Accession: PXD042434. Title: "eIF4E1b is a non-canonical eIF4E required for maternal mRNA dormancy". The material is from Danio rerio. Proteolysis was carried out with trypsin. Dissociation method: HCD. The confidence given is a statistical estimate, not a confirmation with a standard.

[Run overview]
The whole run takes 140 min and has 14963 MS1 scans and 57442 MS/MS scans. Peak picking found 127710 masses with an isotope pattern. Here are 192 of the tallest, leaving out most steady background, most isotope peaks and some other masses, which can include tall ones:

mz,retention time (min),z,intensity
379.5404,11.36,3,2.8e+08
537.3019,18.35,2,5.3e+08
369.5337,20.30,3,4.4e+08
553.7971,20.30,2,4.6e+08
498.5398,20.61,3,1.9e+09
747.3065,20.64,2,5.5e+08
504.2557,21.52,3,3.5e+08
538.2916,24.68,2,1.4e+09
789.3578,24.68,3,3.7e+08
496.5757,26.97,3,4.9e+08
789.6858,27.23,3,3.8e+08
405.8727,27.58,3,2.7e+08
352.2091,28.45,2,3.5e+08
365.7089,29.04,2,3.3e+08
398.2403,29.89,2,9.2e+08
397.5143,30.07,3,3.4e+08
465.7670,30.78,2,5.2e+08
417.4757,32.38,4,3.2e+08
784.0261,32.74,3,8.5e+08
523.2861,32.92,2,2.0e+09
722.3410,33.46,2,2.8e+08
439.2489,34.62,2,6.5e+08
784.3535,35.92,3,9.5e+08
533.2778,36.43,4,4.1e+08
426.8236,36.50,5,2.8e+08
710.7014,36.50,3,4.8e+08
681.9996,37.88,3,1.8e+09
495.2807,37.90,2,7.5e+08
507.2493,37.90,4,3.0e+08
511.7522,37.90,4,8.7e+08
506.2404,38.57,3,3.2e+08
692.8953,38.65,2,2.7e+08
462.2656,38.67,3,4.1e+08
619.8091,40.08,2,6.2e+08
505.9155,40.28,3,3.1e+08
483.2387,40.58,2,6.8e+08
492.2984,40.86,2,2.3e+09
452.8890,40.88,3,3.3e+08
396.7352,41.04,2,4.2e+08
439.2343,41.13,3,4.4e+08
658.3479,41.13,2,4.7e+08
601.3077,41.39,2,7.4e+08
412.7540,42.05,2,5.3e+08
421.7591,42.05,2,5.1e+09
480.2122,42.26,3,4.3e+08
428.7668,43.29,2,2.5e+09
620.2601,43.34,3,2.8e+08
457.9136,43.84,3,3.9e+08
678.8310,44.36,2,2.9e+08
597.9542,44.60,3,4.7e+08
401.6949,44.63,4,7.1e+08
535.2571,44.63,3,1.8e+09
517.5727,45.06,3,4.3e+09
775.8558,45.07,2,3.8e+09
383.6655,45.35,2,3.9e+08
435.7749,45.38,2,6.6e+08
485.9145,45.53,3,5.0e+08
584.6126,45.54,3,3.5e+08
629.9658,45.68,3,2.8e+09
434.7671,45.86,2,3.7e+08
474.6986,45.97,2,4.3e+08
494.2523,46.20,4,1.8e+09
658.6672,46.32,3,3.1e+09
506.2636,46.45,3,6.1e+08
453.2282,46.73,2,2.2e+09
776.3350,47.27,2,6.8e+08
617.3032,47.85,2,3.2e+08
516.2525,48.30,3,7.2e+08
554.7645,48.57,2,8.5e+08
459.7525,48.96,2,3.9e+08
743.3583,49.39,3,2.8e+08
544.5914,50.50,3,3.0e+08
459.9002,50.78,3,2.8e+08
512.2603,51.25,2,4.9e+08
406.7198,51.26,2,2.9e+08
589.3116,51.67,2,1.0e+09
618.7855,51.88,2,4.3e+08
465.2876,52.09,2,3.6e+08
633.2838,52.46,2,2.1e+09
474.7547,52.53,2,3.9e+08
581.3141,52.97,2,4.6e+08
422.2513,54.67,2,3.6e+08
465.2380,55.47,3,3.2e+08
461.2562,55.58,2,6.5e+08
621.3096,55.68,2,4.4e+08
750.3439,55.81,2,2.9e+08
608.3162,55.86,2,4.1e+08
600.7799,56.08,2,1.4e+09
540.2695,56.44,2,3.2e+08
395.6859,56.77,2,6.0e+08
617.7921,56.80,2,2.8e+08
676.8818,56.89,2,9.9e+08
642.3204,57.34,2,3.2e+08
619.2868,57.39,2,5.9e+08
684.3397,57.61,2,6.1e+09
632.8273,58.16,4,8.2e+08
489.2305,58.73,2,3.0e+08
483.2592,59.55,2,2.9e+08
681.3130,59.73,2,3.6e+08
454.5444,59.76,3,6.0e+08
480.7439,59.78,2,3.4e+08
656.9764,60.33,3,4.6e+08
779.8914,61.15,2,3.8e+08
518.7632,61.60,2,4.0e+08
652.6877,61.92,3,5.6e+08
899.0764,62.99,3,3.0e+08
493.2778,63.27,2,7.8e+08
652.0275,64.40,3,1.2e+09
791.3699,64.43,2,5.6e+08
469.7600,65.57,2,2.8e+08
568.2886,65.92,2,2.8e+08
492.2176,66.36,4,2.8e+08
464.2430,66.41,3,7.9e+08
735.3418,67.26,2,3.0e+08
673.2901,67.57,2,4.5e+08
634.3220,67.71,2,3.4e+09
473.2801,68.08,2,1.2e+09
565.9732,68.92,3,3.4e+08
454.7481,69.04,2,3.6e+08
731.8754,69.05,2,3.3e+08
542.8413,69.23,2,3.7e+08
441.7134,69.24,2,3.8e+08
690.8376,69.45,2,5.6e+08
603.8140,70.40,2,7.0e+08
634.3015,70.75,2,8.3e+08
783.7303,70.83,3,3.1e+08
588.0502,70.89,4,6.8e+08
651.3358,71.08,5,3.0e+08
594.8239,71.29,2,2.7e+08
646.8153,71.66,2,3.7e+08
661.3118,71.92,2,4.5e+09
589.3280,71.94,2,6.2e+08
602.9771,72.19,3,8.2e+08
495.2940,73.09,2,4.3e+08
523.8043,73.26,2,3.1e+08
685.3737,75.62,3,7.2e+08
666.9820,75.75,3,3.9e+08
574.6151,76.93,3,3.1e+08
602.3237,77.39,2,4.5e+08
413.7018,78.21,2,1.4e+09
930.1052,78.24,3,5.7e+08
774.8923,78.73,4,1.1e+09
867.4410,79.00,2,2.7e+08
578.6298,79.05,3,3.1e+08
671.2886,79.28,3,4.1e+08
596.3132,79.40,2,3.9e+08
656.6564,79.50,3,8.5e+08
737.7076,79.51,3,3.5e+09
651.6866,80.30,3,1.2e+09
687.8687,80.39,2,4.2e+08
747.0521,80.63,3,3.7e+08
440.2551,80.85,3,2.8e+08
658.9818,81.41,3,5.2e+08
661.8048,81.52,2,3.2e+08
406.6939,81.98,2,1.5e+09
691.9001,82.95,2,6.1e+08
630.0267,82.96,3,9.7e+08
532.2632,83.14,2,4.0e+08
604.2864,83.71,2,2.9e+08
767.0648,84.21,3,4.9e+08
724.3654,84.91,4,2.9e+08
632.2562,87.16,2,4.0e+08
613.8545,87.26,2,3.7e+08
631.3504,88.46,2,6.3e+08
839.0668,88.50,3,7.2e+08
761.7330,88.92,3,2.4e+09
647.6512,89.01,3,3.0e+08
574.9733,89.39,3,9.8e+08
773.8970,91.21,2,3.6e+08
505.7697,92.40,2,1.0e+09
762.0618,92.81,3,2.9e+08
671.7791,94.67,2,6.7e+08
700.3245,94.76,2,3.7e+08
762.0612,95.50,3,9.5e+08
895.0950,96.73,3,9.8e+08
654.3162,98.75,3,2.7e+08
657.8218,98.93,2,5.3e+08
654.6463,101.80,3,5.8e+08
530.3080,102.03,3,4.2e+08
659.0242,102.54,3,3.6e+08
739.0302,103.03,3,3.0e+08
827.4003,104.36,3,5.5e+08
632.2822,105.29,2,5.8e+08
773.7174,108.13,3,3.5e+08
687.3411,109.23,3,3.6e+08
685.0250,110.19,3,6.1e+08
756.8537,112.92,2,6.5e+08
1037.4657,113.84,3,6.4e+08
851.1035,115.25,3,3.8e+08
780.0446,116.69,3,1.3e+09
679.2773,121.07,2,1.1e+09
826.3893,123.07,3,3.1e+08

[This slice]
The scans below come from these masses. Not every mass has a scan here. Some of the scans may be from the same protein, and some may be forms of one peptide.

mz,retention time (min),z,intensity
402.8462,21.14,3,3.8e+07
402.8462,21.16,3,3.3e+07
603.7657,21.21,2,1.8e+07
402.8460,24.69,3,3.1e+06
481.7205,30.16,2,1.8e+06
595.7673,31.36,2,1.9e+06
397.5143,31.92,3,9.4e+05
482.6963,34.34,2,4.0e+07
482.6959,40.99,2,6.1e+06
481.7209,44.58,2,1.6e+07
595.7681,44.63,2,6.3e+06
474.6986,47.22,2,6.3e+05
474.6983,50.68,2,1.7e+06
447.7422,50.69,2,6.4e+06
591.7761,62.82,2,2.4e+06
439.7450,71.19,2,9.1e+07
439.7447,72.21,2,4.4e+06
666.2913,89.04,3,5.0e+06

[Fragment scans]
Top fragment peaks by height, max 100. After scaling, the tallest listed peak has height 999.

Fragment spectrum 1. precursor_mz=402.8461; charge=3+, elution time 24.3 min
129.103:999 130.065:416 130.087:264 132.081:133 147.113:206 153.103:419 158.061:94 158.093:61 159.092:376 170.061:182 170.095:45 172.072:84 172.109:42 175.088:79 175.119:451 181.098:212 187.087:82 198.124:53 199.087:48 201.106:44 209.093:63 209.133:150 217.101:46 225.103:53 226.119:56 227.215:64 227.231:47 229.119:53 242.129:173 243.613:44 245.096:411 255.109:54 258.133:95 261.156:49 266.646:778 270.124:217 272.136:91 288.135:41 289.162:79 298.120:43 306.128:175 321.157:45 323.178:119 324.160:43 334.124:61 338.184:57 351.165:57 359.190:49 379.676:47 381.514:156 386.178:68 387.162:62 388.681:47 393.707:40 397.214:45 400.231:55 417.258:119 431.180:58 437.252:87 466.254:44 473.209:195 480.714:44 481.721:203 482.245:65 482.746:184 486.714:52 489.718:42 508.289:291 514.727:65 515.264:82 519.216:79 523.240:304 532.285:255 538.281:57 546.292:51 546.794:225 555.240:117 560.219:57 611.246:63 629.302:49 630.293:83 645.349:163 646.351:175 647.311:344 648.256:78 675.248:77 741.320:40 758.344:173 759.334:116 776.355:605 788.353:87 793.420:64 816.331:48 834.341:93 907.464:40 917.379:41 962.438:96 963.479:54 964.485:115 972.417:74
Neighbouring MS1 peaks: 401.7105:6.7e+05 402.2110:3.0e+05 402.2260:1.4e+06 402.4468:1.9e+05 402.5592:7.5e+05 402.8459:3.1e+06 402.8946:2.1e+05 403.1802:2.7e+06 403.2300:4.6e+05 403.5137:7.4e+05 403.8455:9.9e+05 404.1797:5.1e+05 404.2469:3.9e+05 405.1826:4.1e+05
Assigned peaks: 129.10 -> y1-H2O; 130.09 -> y1-NH3; 147.11 -> y1; 159.09 -> imm. W; 181.10 -> b2-CH4SO; 209.13 -> y3²⁺; 217.10 -> a2; 245.10 -> b2; 258.13 -> y4-NH3²⁺; 261.16 -> y2; 266.65 -> y4²⁺; 324.16 -> y5²⁺; 379.68 -> y6-H2O²⁺; 381.51 -> precursor-CH4SO³⁺; 386.18 -> internal-DRN; 387.16 -> internal-DDR; 388.68 -> y6²⁺; 400.23 -> y3-NH3; 417.26 -> y3; 431.18 -> b3; 473.21 -> y7-NH3²⁺; 481.72 -> y7²⁺; 515.26 -> y4-NH3; 523.24 -> y8-CH4SO²⁺; 532.29 -> y4; 555.24 -> y8²⁺; 560.22 -> b4; 611.25 -> b5-CH4SO; 629.30 -> y5-H2O; 647.31 -> y5; 675.25 -> b5; 758.34 -> y6-H2O; 759.33 -> y6-NH3; 776.36 -> y6; 962.44 -> y7
Hits:
1. PM(ox)WEDDRNK [95%]

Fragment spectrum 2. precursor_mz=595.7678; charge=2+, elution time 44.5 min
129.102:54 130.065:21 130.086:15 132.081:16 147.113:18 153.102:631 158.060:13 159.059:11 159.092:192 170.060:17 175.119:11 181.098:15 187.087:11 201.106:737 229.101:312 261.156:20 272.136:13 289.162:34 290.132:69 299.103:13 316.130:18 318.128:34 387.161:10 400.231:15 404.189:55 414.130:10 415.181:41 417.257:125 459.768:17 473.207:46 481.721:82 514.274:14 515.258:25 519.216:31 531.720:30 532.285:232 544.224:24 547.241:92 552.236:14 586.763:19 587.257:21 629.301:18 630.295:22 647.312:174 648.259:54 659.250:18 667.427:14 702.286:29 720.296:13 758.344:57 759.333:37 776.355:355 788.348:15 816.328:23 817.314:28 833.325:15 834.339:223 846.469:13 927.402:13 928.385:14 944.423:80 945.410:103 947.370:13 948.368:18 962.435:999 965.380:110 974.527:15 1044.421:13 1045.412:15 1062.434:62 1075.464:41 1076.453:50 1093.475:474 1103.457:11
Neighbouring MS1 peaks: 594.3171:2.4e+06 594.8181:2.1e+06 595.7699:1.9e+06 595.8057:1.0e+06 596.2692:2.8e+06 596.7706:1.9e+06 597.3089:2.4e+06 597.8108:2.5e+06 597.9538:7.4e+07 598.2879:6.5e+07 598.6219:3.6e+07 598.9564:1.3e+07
Relative to scan 1, the neutral mass is about 16.00 Da lighter. The peaks in common include that scan's y1, y2, y3, y4, y5, y6, y7 and y7²⁺. Shifted by that mass, divided by the ion's charge: scan 1's b2 to 229.10, b3 to 415.18, b4 to 544.22, b5 to 659.25, y8²⁺ to 547.24.
Assigned peaks: 129.10 -> y1-H2O; 130.09 -> y1-NH3; 147.11 -> y1; 159.09 -> imm. W; 201.11 -> a2; 229.10 -> b2; 261.16 -> y2; 272.14 -> internal-DR; 290.13 -> internal-MW-CO; 316.13 -> internal-WE; 318.13 -> internal-MW; 387.16 -> internal-DDR; 400.23 -> y3-NH3; 415.18 -> b3; 417.26 -> y3; 473.21 -> y7-NH3²⁺; 481.72 -> y7²⁺; 514.27 -> y4-H2O; 515.26 -> y4-NH3; 532.29 -> y4; 544.22 -> b4; 547.24 -> y8²⁺; 586.76 -> precursor-H2O²⁺; 587.26 -> precursor-NH3²⁺; 629.30 -> y5-H2O; 647.31 -> y5; 659.25 -> b5; 758.34 -> y6-H2O; 759.33 -> y6-NH3; 776.36 -> y6; 944.42 -> y7-H2O; 945.41 -> y7-NH3; 962.44 -> y7; 1044.42 -> b8; 1075.46 -> y8-H2O; 1076.45 -> y8-NH3; 1093.48 -> y8
Hits:
1. PMWEDDRNK [99%]

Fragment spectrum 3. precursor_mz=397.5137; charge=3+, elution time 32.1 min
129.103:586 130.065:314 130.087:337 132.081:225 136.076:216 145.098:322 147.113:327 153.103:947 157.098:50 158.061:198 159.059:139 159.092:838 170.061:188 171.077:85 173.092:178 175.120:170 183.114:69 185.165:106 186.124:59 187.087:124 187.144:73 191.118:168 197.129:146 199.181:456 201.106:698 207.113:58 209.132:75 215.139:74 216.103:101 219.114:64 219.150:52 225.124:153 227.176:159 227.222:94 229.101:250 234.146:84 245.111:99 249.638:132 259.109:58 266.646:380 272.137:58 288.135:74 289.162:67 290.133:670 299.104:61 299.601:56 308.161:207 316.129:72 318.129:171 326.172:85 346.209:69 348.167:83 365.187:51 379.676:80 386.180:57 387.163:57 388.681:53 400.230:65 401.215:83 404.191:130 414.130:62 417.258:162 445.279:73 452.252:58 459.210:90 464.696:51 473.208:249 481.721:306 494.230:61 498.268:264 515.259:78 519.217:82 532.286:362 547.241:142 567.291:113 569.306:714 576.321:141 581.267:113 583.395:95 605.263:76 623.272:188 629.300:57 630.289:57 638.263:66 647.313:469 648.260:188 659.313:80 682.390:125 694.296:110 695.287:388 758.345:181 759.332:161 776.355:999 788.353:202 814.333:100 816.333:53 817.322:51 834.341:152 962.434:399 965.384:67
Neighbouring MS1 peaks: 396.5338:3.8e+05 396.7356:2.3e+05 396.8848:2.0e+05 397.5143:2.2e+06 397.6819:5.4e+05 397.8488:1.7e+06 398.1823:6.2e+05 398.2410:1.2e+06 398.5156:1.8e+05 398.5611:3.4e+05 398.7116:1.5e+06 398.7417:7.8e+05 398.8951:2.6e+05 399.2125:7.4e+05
The same neutral mass as scan 2, in a different charge state, but 12 min earlier. Shared peaks include scan 2's y1, y3, y4, y5, y6, y7, y7²⁺ and y8²⁺.
Assigned peaks: 129.10 -> y1-H2O; 130.09 -> y1-NH3; 147.11 -> y1; 159.09 -> imm. W; 201.11 -> a2; 209.13 -> y3²⁺; 229.10 -> b2; 266.65 -> y4²⁺; 379.68 -> y6-H2O²⁺; 386.18 -> internal-DRN; 387.16 -> internal-DDR; 388.68 -> y6²⁺; 400.23 -> y3-NH3; 417.26 -> y3; 473.21 -> y7-NH3²⁺; 481.72 -> y7²⁺; 515.26 -> y4-NH3; 532.29 -> y4; 547.24 -> y8²⁺; 629.30 -> y5-H2O; 630.29 -> y5-NH3; 647.31 -> y5; 758.35 -> y6-H2O; 759.33 -> y6-NH3; 776.36 -> y6; 962.43 -> y7
Hits:
1. PMWEDDRNK [99%]

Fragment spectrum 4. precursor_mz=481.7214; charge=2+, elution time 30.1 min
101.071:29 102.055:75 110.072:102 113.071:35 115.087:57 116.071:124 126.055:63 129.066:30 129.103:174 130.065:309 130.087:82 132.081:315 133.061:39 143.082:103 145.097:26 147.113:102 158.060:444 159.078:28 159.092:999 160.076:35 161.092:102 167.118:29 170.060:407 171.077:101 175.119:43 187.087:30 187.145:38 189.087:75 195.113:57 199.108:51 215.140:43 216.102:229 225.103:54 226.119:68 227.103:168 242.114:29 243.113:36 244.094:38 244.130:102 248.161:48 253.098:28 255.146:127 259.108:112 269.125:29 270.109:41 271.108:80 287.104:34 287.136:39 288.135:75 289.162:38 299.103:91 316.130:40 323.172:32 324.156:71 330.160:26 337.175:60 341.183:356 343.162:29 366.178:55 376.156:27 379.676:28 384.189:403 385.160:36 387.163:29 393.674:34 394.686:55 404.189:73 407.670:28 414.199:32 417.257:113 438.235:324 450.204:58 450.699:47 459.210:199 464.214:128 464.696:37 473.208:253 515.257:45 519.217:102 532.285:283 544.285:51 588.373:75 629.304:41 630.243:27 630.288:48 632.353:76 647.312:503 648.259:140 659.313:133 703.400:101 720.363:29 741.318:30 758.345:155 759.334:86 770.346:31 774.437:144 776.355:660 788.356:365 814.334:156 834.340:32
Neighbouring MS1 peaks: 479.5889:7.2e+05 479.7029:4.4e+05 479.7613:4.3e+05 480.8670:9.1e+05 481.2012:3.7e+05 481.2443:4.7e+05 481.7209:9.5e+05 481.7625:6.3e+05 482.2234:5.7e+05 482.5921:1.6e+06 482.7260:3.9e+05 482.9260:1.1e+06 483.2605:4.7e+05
Against scan 3, the neutral mass is about 228.09 Da lighter. Recurring here: that scan's y1, y3, y4, y5 and y6.
Assigned peaks: 102.06 -> imm. E; 129.10 -> y1-H2O; 130.09 -> y1-NH3; 147.11 -> y1; 159.09 -> imm. W; 244.13 -> y2-NH3; 288.14 -> a2; 316.13 -> b2; 324.16 -> y5²⁺; 379.68 -> y6-H2O²⁺; 387.16 -> internal-DDR; 417.26 -> y3; 473.21 -> precursor-NH3²⁺; 515.26 -> y4-NH3; 532.29 -> y4; 629.30 -> y5-H2O; 630.29 -> y5-NH3; 647.31 -> y5; 758.35 -> y6-H2O; 759.33 -> y6-NH3; 776.36 -> y6
Hits:
1. WEDDRNK [99%]

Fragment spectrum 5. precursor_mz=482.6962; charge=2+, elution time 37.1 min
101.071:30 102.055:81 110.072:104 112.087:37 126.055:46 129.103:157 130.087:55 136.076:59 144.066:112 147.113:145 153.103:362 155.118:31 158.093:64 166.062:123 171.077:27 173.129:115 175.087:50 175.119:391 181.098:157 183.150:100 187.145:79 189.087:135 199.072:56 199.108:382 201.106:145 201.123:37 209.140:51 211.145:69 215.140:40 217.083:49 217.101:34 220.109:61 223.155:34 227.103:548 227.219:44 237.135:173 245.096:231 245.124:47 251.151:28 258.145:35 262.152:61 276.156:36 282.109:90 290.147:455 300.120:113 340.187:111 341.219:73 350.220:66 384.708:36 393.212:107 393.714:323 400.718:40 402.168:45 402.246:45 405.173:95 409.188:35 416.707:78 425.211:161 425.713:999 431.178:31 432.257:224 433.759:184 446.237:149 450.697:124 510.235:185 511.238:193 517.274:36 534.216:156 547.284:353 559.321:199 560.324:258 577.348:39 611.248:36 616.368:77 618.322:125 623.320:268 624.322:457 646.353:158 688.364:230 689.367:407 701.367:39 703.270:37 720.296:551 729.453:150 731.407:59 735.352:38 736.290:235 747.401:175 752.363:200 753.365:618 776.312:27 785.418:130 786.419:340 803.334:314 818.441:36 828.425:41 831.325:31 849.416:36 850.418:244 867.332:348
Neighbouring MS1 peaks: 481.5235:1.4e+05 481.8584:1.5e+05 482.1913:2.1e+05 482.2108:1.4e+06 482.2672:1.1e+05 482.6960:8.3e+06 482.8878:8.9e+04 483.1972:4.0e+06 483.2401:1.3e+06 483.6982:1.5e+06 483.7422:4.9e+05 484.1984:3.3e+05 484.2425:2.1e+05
Relative to scan 1, the neutral mass is about 242.14 Da lighter. Recurring here: scan 1's b2 and b3. Shifted by that mass: scan 1's y3 to 175.12 (y1 here), y4 to 290.15 (y2 here), y5 to 405.17 (y3 here), y6 to 534.22 (y4 here), y7 to 720.30 (y5 here).
Assigned peaks: 102.06 -> imm. E; 112.09 -> imm. R-NH3; 158.09 -> y1-NH3; 175.12 -> y1; 181.10 -> b2-CH4SO; 217.10 -> a2; 245.10 -> b2; 290.15 -> y2; 405.17 -> y3; 431.18 -> b3; 450.70 -> precursor-CH4SO²⁺; 534.22 -> y4; 611.25 -> b5-CH4SO; 703.27 -> y5-NH3; 720.30 -> y5; 803.33 -> y6-CH4SO; 867.33 -> y6
Hits:
1. PM(ox)WEDDR [99%]

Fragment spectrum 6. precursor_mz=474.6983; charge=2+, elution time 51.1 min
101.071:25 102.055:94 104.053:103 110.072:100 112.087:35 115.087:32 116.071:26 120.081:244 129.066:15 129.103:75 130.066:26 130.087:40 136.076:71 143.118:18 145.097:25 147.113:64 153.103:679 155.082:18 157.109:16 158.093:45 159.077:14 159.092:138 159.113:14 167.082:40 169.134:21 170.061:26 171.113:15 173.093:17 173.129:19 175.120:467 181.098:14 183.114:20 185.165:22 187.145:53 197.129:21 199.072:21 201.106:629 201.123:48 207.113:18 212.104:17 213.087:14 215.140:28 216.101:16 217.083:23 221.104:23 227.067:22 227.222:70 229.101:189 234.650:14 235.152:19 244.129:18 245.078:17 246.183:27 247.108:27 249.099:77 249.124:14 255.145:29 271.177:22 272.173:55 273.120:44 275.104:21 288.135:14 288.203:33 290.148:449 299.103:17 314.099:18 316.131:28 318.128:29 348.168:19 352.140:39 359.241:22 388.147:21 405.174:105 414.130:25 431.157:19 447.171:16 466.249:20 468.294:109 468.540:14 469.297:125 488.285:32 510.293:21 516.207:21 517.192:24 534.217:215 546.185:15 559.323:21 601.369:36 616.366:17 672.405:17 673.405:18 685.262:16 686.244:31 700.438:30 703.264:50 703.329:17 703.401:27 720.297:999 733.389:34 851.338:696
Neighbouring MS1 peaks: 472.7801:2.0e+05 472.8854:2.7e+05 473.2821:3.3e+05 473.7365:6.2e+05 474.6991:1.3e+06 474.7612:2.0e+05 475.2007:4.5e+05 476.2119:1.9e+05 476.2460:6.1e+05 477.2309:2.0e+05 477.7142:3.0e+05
Compared with scan 5, this peptide measures about 16.00 Da lighter. Recurring here: that scan's y1, y2, y3, y4 and y5. Shifted by that mass: scan 5's b2 to 229.10, y6 to 851.34.
Assigned peaks: 102.06 -> imm. E; 104.05 -> imm. M; 112.09 -> imm. R-NH3; 157.11 -> y1-H2O; 158.09 -> y1-NH3; 159.09 -> imm. W; 175.12 -> y1; 201.11 -> a2; 217.08 -> internal-ED-CO; 227.07 -> internal-ED-H2O; 229.10 -> b2; 245.08 -> internal-ED; 273.12 -> y2-NH3; 288.14 -> internal-WE-CO; 290.15 -> y2; 316.13 -> internal-WE; 318.13 -> internal-MW; 352.14 -> y5-NH3²⁺; 388.15 -> y3-NH3; 405.17 -> y3; 431.16 -> internal-WED; 447.17 -> internal-MWE; 516.21 -> y4-H2O; 517.19 -> y4-NH3; 534.22 -> y4; 546.19 -> internal-WEDD; 703.26 -> y5-NH3; 720.30 -> y5; 851.34 -> y6
Hits:
1. PMWEDDR [99%]

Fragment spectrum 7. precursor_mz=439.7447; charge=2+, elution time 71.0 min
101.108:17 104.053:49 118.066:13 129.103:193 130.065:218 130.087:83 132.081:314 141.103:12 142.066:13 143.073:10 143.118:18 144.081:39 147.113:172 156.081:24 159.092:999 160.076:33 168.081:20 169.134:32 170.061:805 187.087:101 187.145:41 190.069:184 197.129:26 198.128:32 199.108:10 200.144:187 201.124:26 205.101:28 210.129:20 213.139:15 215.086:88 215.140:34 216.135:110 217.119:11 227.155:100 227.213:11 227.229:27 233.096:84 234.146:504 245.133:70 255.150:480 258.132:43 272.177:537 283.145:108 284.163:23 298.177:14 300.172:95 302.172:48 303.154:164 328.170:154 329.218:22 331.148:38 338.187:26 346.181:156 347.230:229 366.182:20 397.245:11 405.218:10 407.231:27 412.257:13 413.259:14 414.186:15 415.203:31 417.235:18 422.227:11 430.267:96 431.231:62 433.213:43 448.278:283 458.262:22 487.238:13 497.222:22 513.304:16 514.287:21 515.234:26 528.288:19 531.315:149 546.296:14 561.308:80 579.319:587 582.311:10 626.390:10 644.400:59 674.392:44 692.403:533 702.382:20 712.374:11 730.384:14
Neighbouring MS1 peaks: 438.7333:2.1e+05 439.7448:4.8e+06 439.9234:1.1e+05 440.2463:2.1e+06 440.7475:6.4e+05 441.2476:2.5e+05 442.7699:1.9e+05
Assigned peaks: 101.11 -> imm. K; 104.05 -> imm. M; 129.10 -> y1-H2O; 130.09 -> y1-NH3; 147.11 -> y1; 159.09 -> imm. W; 187.15 -> internal-TL-CO; 197.13 -> internal-TL-H2O; 201.12 -> internal-LS; 205.10 -> internal-MT-CO; 215.09 -> internal-MT-H2O; 215.14 -> internal-TL; 216.14 -> y2-H2O; 217.12 -> y2-NH3; 233.10 -> internal-MT; 234.15 -> y2; 245.13 -> internal-LM; 272.18 -> a2; 284.16 -> internal-TLS-H2O; 300.17 -> b2; 302.17 -> internal-TLS; 328.17 -> internal-LMT-H2O; 329.22 -> y3-H2O; 346.18 -> internal-LMT; 347.23 -> y3; 430.27 -> y4-H2O; 431.23 -> precursor-NH3²⁺; 433.21 -> internal-MTLS; 448.28 -> y4; 561.31 -> y5-H2O; 579.32 -> y5; 674.39 -> y6-H2O; 692.40 -> y6
Hits:
1. WLMTLSK [99%]

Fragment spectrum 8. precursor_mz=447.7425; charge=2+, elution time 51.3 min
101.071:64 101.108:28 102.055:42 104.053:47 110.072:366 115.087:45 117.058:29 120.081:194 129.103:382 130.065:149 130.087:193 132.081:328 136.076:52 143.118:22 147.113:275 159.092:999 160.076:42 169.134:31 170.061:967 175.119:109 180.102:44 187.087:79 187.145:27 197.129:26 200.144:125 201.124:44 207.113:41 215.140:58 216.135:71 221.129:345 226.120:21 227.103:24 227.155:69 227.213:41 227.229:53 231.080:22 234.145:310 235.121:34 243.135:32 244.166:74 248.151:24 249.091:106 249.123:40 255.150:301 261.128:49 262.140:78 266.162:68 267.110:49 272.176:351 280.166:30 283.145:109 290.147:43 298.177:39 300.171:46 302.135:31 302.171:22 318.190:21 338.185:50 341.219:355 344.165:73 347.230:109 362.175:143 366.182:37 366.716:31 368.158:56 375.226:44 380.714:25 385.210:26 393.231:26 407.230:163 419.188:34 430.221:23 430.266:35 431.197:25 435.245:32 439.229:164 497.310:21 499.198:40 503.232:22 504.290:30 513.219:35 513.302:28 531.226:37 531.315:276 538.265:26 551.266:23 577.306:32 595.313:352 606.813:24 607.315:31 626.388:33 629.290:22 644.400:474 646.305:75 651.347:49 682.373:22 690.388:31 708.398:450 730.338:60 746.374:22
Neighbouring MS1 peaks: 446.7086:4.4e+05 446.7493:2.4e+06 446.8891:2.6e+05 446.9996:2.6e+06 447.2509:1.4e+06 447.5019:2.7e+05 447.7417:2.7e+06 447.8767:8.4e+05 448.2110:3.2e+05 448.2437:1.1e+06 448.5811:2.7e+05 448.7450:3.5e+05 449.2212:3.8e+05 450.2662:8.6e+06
Compared with scan 7, the neutral mass is about 16.00 Da heavier. The peaks in common include scan 7's b2, y1, y2 and y3. Moved by the same mass: scan 7's y5 to 595.31, y6 to 708.40.
Assigned peaks: 101.11 -> imm. K; 104.05 -> imm. M; 129.10 -> y1-H2O; 130.09 -> y1-NH3; 147.11 -> y1; 159.09 -> imm. W; 216.14 -> y2-H2O; 234.15 -> y2; 272.18 -> a2; 300.17 -> b2; 302.17 -> internal-TLS; 344.17 -> internal-LM(ox)T-H2O; 347.23 -> y3; 362.18 -> internal-LM(ox)T; 430.27 -> y4-H2O; 439.23 -> precursor-NH3²⁺; 531.32 -> y5-CH4SO; 577.31 -> y5-H2O; 595.31 -> y5; 644.40 -> y6-CH4SO; 690.39 -> y6-H2O; 708.40 -> y6
Hits:
1. WLM(ox)TLSK [98%]

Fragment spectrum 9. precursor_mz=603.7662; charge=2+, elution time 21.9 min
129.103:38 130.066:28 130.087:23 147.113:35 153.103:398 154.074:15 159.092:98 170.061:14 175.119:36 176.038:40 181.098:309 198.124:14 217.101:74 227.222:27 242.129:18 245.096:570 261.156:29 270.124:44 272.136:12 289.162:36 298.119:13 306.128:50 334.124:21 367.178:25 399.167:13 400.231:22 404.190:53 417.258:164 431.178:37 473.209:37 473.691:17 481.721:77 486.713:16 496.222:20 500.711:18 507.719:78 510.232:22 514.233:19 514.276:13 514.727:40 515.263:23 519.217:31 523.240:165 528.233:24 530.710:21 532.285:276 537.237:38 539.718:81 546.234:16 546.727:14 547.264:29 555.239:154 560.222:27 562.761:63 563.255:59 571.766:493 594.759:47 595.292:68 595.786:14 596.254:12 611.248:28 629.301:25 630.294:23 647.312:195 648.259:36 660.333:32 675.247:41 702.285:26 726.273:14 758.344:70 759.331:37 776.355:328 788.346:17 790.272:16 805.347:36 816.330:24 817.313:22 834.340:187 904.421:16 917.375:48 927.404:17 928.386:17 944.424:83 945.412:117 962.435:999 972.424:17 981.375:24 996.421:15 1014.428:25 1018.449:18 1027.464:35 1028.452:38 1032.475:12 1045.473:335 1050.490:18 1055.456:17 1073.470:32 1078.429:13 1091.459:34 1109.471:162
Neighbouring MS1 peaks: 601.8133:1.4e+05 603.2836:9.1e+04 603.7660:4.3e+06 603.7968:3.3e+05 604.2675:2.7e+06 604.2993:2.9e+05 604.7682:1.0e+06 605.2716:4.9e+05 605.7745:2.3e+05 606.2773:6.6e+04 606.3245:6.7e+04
The same neutral mass as scan 1, in a different charge state, but 2 min earlier. The peaks in common include that scan's y2, y3, y4, y5, y6, y7, y7²⁺ and y8²⁺.
Assigned peaks: 129.10 -> y1-H2O; 130.09 -> y1-NH3; 147.11 -> y1; 159.09 -> imm. W; 181.10 -> b2-CH4SO; 217.10 -> a2; 245.10 -> b2; 261.16 -> y2; 272.14 -> internal-DR; 306.13 -> internal-M(ox)W-CO; 334.12 -> internal-M(ox)W; 367.18 -> b3-CH4SO; 400.23 -> y3-NH3; 417.26 -> y3; 431.18 -> b3; 473.21 -> y7-NH3²⁺; 473.69 -> b7²⁺; 481.72 -> y7²⁺; 496.22 -> b4-CH4SO; 514.28 -> y4-H2O; 515.26 -> y4-NH3; 523.24 -> y8-CH4SO²⁺; 530.71 -> b8²⁺; 532.29 -> y4; 546.23 -> y8-H2O²⁺; 546.73 -> y8-NH3²⁺; 555.24 -> y8²⁺; 560.22 -> b4; 571.77 -> precursor-CH4SO²⁺; 594.76 -> precursor-H2O²⁺; 611.25 -> b5-CH4SO; 629.30 -> y5-H2O; 647.31 -> y5; 675.25 -> b5; 726.27 -> b6-CH4SO; 758.34 -> y6-H2O; 759.33 -> y6-NH3; 776.36 -> y6; 790.27 -> b6; 944.42 -> y7-H2O; 945.41 -> y7-NH3; 962.44 -> y7; 996.42 -> b8-CH4SO; 1045.47 -> y8-CH4SO; 1091.46 -> y8-H2O; 1109.47 -> y8
Hits:
1. PM(ox)WEDDRNK [99%]

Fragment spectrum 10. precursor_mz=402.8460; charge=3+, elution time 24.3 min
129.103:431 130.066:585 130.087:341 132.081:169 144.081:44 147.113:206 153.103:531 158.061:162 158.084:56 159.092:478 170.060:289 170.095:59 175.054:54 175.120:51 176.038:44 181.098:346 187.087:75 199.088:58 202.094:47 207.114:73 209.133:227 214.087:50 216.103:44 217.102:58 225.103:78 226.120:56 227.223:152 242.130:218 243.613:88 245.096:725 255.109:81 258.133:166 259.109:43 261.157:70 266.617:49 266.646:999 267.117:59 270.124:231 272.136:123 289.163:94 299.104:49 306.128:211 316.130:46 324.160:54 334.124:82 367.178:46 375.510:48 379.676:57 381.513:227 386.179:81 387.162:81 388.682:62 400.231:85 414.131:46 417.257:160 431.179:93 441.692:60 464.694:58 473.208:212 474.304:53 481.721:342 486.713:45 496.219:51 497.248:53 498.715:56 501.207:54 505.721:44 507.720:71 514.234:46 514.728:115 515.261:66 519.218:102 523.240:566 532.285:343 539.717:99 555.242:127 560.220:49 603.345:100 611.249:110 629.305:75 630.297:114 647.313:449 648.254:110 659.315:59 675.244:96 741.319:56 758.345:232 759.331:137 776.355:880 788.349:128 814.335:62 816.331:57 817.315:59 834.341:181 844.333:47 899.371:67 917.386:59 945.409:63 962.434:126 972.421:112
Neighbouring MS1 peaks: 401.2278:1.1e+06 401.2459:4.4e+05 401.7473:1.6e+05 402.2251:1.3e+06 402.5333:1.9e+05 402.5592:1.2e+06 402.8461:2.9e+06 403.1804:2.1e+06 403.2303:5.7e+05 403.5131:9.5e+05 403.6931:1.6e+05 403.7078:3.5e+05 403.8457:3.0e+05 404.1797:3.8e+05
The same precursor as scan 1 and at about the same time. Shared peaks include that scan's y4²⁺, y5, y5²⁺, y6, y6²⁺, y7, y7²⁺ and y8²⁺.
Assigned peaks: 129.10 -> y1-H2O; 130.09 -> y1-NH3; 147.11 -> y1; 159.09 -> imm. W; 181.10 -> b2-CH4SO; 209.13 -> y3²⁺; 217.10 -> a2; 245.10 -> b2; 258.13 -> y4-NH3²⁺; 261.16 -> y2; 266.65 -> y4²⁺; 272.14 -> internal-DR; 306.13 -> internal-M(ox)W-CO; 316.13 -> internal-WE; 324.16 -> y5²⁺; 334.12 -> internal-M(ox)W; 367.18 -> b3-CH4SO; 379.68 -> y6-H2O²⁺; 381.51 -> precursor-CH4SO³⁺; 386.18 -> internal-DRN; 387.16 -> internal-DDR; 388.68 -> y6²⁺; 400.23 -> y3-NH3; 417.26 -> y3; 431.18 -> b3; 473.21 -> y7-NH3²⁺; 481.72 -> y7²⁺; 496.22 -> b4-CH4SO; 501.21 -> internal-DDRN; 515.26 -> y4-NH3; 523.24 -> y8-CH4SO²⁺; 532.29 -> y4; 555.24 -> y8²⁺; 560.22 -> b4; 611.25 -> b5-CH4SO; 629.31 -> y5-H2O; 647.31 -> y5; 675.24 -> b5; 758.35 -> y6-H2O; 759.33 -> y6-NH3; 776.36 -> y6; 945.41 -> y7-NH3; 962.43 -> y7
Hits:
1. PM(ox)WEDDRNK [98%]

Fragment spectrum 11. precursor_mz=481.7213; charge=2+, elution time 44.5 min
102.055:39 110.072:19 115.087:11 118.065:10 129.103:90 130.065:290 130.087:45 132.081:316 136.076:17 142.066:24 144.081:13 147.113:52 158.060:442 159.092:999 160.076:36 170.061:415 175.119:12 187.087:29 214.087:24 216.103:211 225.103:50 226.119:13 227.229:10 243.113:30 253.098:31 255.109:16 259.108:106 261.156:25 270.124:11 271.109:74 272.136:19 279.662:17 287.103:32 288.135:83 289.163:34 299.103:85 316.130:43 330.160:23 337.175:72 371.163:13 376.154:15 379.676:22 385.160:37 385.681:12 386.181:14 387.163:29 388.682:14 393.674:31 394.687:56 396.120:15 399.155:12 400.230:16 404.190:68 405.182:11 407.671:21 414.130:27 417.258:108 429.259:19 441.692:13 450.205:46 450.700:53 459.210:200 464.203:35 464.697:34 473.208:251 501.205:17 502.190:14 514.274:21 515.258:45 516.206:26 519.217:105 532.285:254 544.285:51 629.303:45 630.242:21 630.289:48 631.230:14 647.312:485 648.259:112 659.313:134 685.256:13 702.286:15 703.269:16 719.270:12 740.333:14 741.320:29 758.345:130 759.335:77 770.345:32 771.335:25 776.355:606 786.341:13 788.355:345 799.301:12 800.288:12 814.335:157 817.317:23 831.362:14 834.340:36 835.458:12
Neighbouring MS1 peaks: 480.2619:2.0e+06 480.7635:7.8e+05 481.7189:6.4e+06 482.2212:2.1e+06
The same precursor as scan 4, but 14 min later. Shared peaks include that scan's b2, y1, y3, y4, y5 and y6.
Assigned peaks: 102.06 -> imm. E; 129.10 -> y1-H2O; 130.09 -> y1-NH3; 147.11 -> y1; 159.09 -> imm. W; 261.16 -> y2; 272.14 -> internal-DR; 288.14 -> a2; 316.13 -> b2; 379.68 -> y6-H2O²⁺; 386.18 -> internal-DRN; 387.16 -> internal-DDR; 388.68 -> y6²⁺; 400.23 -> y3-NH3; 417.26 -> y3; 473.21 -> precursor-NH3²⁺; 501.21 -> internal-DDRN; 514.27 -> y4-H2O; 515.26 -> y4-NH3; 516.21 -> internal-EDDR; 532.29 -> y4; 629.30 -> y5-H2O; 630.29 -> y5-NH3; 647.31 -> y5; 685.26 -> b5-NH3; 702.29 -> b5; 758.35 -> y6-H2O; 759.34 -> y6-NH3; 776.36 -> y6; 799.30 -> b6-NH3
Hits:
1. WEDDRNK [99%]

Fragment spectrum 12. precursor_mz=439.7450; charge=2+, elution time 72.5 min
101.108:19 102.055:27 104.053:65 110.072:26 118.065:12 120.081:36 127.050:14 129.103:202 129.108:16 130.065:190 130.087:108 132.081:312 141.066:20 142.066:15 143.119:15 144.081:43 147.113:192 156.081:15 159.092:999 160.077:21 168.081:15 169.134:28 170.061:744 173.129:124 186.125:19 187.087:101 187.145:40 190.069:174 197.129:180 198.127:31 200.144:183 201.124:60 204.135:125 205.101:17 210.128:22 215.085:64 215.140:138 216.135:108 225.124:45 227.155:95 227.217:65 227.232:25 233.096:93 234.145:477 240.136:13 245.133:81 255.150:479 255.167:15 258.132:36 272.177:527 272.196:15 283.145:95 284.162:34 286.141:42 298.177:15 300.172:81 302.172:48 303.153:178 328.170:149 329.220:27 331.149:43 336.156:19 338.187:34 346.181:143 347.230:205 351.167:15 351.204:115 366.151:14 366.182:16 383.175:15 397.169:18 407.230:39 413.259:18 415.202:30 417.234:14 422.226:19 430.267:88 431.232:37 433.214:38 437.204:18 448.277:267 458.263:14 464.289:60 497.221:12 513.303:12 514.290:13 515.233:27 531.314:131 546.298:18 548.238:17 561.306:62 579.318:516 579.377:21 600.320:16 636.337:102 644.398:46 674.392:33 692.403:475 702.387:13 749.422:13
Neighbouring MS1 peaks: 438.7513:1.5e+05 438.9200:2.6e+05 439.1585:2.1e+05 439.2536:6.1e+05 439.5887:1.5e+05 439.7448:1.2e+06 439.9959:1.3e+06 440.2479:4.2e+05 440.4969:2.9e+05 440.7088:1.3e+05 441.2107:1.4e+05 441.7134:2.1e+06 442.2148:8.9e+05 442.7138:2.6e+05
Same precursor as scan 7, but 2 min later. Recurring here: scan 7's b2, y1, y2, y3, y4, y5 and y6.
Assigned peaks: 101.11 -> imm. K; 104.05 -> imm. M; 129.10 -> y1-H2O; 130.09 -> y1-NH3; 147.11 -> y1; 159.09 -> imm. W; 173.13 -> internal-LS-CO; 187.15 -> internal-TL-CO; 197.13 -> internal-TL-H2O; 201.12 -> internal-LS; 205.10 -> internal-MT-CO; 215.09 -> internal-MT-H2O; 215.14 -> internal-TL; 216.14 -> y2-H2O; 233.10 -> internal-MT; 234.15 -> y2; 245.13 -> internal-LM; 272.18 -> a2; 284.16 -> internal-TLS-H2O; 300.17 -> b2; 302.17 -> internal-TLS; 328.17 -> internal-LMT-H2O; 329.22 -> y3-H2O; 346.18 -> internal-LMT; 347.23 -> y3; 430.27 -> y4-H2O; 431.23 -> precursor-NH3²⁺; 433.21 -> internal-MTLS; 448.28 -> y4; 561.31 -> y5-H2O; 579.32 -> y5; 674.39 -> y6-H2O; 692.40 -> y6
Hits:
1. WLMTLSK [99%]

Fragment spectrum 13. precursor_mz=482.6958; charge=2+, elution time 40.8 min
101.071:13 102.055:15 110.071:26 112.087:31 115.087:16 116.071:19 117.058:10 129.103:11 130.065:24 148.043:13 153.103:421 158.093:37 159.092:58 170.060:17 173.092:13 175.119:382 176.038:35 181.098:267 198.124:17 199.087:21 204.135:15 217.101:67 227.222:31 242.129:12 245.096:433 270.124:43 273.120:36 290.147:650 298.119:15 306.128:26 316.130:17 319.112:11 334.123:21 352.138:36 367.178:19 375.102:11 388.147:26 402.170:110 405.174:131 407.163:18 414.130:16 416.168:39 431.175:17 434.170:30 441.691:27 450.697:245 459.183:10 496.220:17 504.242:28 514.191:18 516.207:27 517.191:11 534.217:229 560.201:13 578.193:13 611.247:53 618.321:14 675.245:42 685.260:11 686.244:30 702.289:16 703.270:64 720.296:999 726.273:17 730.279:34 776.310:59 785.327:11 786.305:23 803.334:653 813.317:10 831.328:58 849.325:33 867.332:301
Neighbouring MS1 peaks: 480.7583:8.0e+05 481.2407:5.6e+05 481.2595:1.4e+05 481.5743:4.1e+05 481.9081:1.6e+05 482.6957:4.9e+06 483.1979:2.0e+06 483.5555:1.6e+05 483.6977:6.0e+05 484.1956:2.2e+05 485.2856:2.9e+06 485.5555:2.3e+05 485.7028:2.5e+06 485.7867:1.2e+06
The same precursor as scan 5, but 4 min later. The peaks in common include scan 5's b2, b3, y1, y2, y3, y4, y5 and y6.
Assigned peaks: 102.06 -> imm. E; 112.09 -> imm. R-NH3; 158.09 -> y1-NH3; 159.09 -> imm. W; 175.12 -> y1; 181.10 -> b2-CH4SO; 217.10 -> a2; 245.10 -> b2; 273.12 -> y2-NH3; 290.15 -> y2; 298.12 -> internal-WE-H2O; 306.13 -> internal-M(ox)W-CO; 316.13 -> internal-WE; 334.12 -> internal-M(ox)W; 352.14 -> y5-NH3²⁺; 367.18 -> b3-CH4SO; 388.15 -> y3-NH3; 402.17 -> y6-CH4SO²⁺; 405.17 -> y3; 431.18 -> b3; 434.17 -> y6²⁺; 450.70 -> precursor-CH4SO²⁺; 496.22 -> b4-CH4SO; 516.21 -> y4-H2O; 517.19 -> y4-NH3; 534.22 -> y4; 578.19 -> internal-M(ox)WED; 611.25 -> b5-CH4SO; 675.25 -> b5; 702.29 -> y5-H2O; 703.27 -> y5-NH3; 720.30 -> y5; 726.27 -> b6-CH4SO; 803.33 -> y6-CH4SO; 849.33 -> y6-H2O; 867.33 -> y6
Hits:
1. PM(ox)WEDDR [99%]

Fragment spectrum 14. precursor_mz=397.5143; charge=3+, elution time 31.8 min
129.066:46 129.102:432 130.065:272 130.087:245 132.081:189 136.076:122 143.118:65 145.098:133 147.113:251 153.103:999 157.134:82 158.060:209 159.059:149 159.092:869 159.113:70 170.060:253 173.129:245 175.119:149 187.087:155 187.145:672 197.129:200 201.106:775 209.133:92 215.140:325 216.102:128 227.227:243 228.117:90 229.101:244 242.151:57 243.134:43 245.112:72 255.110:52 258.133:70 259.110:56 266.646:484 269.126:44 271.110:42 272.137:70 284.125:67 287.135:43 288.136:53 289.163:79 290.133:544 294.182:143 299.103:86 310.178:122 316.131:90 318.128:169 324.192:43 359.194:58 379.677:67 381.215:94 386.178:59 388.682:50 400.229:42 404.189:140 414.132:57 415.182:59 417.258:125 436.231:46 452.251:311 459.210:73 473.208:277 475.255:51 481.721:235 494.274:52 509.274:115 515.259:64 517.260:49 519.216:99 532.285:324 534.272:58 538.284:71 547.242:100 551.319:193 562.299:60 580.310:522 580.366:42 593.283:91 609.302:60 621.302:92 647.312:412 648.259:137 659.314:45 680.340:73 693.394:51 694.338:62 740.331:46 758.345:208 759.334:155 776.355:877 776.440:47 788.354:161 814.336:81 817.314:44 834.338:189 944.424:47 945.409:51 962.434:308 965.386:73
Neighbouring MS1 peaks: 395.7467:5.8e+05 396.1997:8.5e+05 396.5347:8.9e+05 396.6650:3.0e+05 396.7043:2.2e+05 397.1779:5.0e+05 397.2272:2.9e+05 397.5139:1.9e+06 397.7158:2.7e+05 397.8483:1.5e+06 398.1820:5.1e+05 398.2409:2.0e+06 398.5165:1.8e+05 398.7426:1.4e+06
Same neutral mass as scan 2, at another charge, but 13 min earlier. Recurring here: that scan's y1, y3, y4, y5, y6, y7, y7²⁺ and y8²⁺.
Assigned peaks: 129.10 -> y1-H2O; 130.09 -> y1-NH3; 147.11 -> y1; 159.09 -> imm. W; 201.11 -> a2; 209.13 -> y3²⁺; 229.10 -> b2; 258.13 -> y4-NH3²⁺; 266.65 -> y4²⁺; 379.68 -> y6-H2O²⁺; 386.18 -> internal-DRN; 388.68 -> y6²⁺; 400.23 -> y3-NH3; 415.18 -> b3; 417.26 -> y3; 473.21 -> y7-NH3²⁺; 481.72 -> y7²⁺; 515.26 -> y4-NH3; 532.29 -> y4; 547.24 -> y8²⁺; 647.31 -> y5; 758.35 -> y6-H2O; 759.33 -> y6-NH3; 776.36 -> y6; 944.42 -> y7-H2O; 945.41 -> y7-NH3; 962.43 -> y7
Hits:
1. PMWEDDRNK [99%]

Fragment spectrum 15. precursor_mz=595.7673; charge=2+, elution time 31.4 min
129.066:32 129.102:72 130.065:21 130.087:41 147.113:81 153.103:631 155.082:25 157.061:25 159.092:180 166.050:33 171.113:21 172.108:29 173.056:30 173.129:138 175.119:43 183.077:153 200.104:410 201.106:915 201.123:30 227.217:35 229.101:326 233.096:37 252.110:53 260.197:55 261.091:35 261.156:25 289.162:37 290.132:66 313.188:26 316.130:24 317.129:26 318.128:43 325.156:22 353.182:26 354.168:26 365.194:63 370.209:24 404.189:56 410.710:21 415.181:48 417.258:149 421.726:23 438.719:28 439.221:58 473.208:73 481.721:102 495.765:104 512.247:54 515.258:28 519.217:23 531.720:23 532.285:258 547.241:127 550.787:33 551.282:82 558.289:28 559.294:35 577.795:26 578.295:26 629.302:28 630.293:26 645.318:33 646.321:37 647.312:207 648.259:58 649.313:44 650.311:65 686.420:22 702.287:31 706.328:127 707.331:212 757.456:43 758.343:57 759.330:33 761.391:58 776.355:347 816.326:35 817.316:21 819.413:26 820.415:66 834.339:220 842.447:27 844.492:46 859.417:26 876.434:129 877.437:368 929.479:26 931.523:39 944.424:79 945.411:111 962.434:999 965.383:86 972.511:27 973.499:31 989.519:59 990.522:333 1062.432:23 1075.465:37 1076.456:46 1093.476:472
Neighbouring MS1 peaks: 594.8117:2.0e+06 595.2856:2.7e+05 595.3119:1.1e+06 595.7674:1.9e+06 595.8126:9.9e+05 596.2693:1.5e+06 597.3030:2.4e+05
The same neutral mass as scan 3, at another charge. Recurring here: scan 3's y1, y3, y4, y5, y6, y7, y7²⁺ and y8²⁺.
Assigned peaks: 129.10 -> y1-H2O; 130.09 -> y1-NH3; 147.11 -> y1; 159.09 -> imm. W; 201.11 -> a2; 229.10 -> b2; 261.16 -> y2; 290.13 -> internal-MW-CO; 316.13 -> internal-WE; 318.13 -> internal-MW; 415.18 -> b3; 417.26 -> y3; 473.21 -> y7-NH3²⁺; 481.72 -> y7²⁺; 515.26 -> y4-NH3; 532.29 -> y4; 547.24 -> y8²⁺; 629.30 -> y5-H2O; 647.31 -> y5; 758.34 -> y6-H2O; 759.33 -> y6-NH3; 776.36 -> y6; 944.42 -> y7-H2O; 945.41 -> y7-NH3; 962.43 -> y7; 1075.47 -> y8-H2O; 1076.46 -> y8-NH3; 1093.48 -> y8
Hits:
1. PMWEDDRNK [99%]

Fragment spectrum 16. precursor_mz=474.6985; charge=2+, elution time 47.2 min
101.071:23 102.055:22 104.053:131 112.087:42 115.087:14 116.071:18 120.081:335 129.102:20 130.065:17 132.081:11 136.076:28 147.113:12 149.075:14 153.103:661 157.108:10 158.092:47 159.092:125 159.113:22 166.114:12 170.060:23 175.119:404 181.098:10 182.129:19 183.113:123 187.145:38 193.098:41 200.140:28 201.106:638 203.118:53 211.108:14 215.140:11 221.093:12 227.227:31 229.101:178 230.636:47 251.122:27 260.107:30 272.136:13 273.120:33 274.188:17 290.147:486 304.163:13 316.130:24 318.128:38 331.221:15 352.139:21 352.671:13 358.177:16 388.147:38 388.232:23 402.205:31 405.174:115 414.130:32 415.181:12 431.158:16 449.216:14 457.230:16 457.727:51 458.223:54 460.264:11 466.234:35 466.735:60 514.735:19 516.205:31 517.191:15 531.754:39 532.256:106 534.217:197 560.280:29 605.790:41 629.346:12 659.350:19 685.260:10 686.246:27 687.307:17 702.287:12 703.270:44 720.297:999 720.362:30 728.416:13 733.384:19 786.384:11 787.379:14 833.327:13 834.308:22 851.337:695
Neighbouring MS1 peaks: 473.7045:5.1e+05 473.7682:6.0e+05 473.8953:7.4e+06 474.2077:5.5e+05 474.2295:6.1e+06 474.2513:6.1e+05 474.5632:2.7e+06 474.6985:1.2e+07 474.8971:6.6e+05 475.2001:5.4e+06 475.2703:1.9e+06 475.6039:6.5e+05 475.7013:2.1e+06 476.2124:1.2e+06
The same precursor as scan 6, but 4 min earlier. The peaks in common include scan 6's b2, y1, y2, y3, y4, y5 and y6.
Assigned peaks: 102.06 -> imm. E; 104.05 -> imm. M; 112.09 -> imm. R-NH3; 157.11 -> y1-H2O; 158.09 -> y1-NH3; 159.09 -> imm. W; 175.12 -> y1; 201.11 -> a2; 229.10 -> b2; 272.14 -> y2-H2O; 273.12 -> y2-NH3; 290.15 -> y2; 316.13 -> internal-WE; 318.13 -> internal-MW; 352.14 -> y5-NH3²⁺; 388.15 -> y3-NH3; 405.17 -> y3; 415.18 -> b3; 431.16 -> internal-WED; 516.21 -> y4-H2O; 517.19 -> y4-NH3; 534.22 -> y4; 702.29 -> y5-H2O; 703.27 -> y5-NH3; 720.30 -> y5; 833.33 -> y6-H2O; 834.31 -> y6-NH3; 851.34 -> y6
Hits:
1. PMWEDDR [99%]

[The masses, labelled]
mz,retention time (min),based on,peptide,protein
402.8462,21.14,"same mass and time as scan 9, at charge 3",PM(ox)WEDDRNK,eif4e1c
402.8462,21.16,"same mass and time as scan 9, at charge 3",PM(ox)WEDDRNK,eif4e1c
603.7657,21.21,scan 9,PM(ox)WEDDRNK,eif4e1c
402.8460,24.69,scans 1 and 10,PM(ox)WEDDRNK,eif4e1c
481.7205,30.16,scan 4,WEDDRNK,eif4e1c
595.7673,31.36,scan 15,PMWEDDRNK,eif4e1c
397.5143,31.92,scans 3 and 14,PMWEDDRNK,eif4e1c
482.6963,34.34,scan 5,PM(ox)WEDDR,eif4e1c
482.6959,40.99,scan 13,PM(ox)WEDDR,eif4e1c
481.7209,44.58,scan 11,WEDDRNK,eif4e1c
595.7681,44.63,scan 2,PMWEDDRNK,eif4e1c
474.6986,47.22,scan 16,PMWEDDR,eif4e1c
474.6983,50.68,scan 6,PMWEDDR,eif4e1c
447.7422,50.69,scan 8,WLM(ox)TLSK,eif4e1c
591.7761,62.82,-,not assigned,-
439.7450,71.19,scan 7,WLMTLSK,eif4e1c
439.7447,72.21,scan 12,WLMTLSK,eif4e1c
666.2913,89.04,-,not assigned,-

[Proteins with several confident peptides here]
- Scans 1, 2, 3, 4, 5, 6, 7, 8, 9, 10, 11, 12, 13, 14, 15 and 16: 4 peptides of Eukaryotic translation initiation factor 4E family member 1c isoform X1 (eif4e1c, A0AC58H109). These scans cover residues 113-121 and 126-132 of its 264 residues.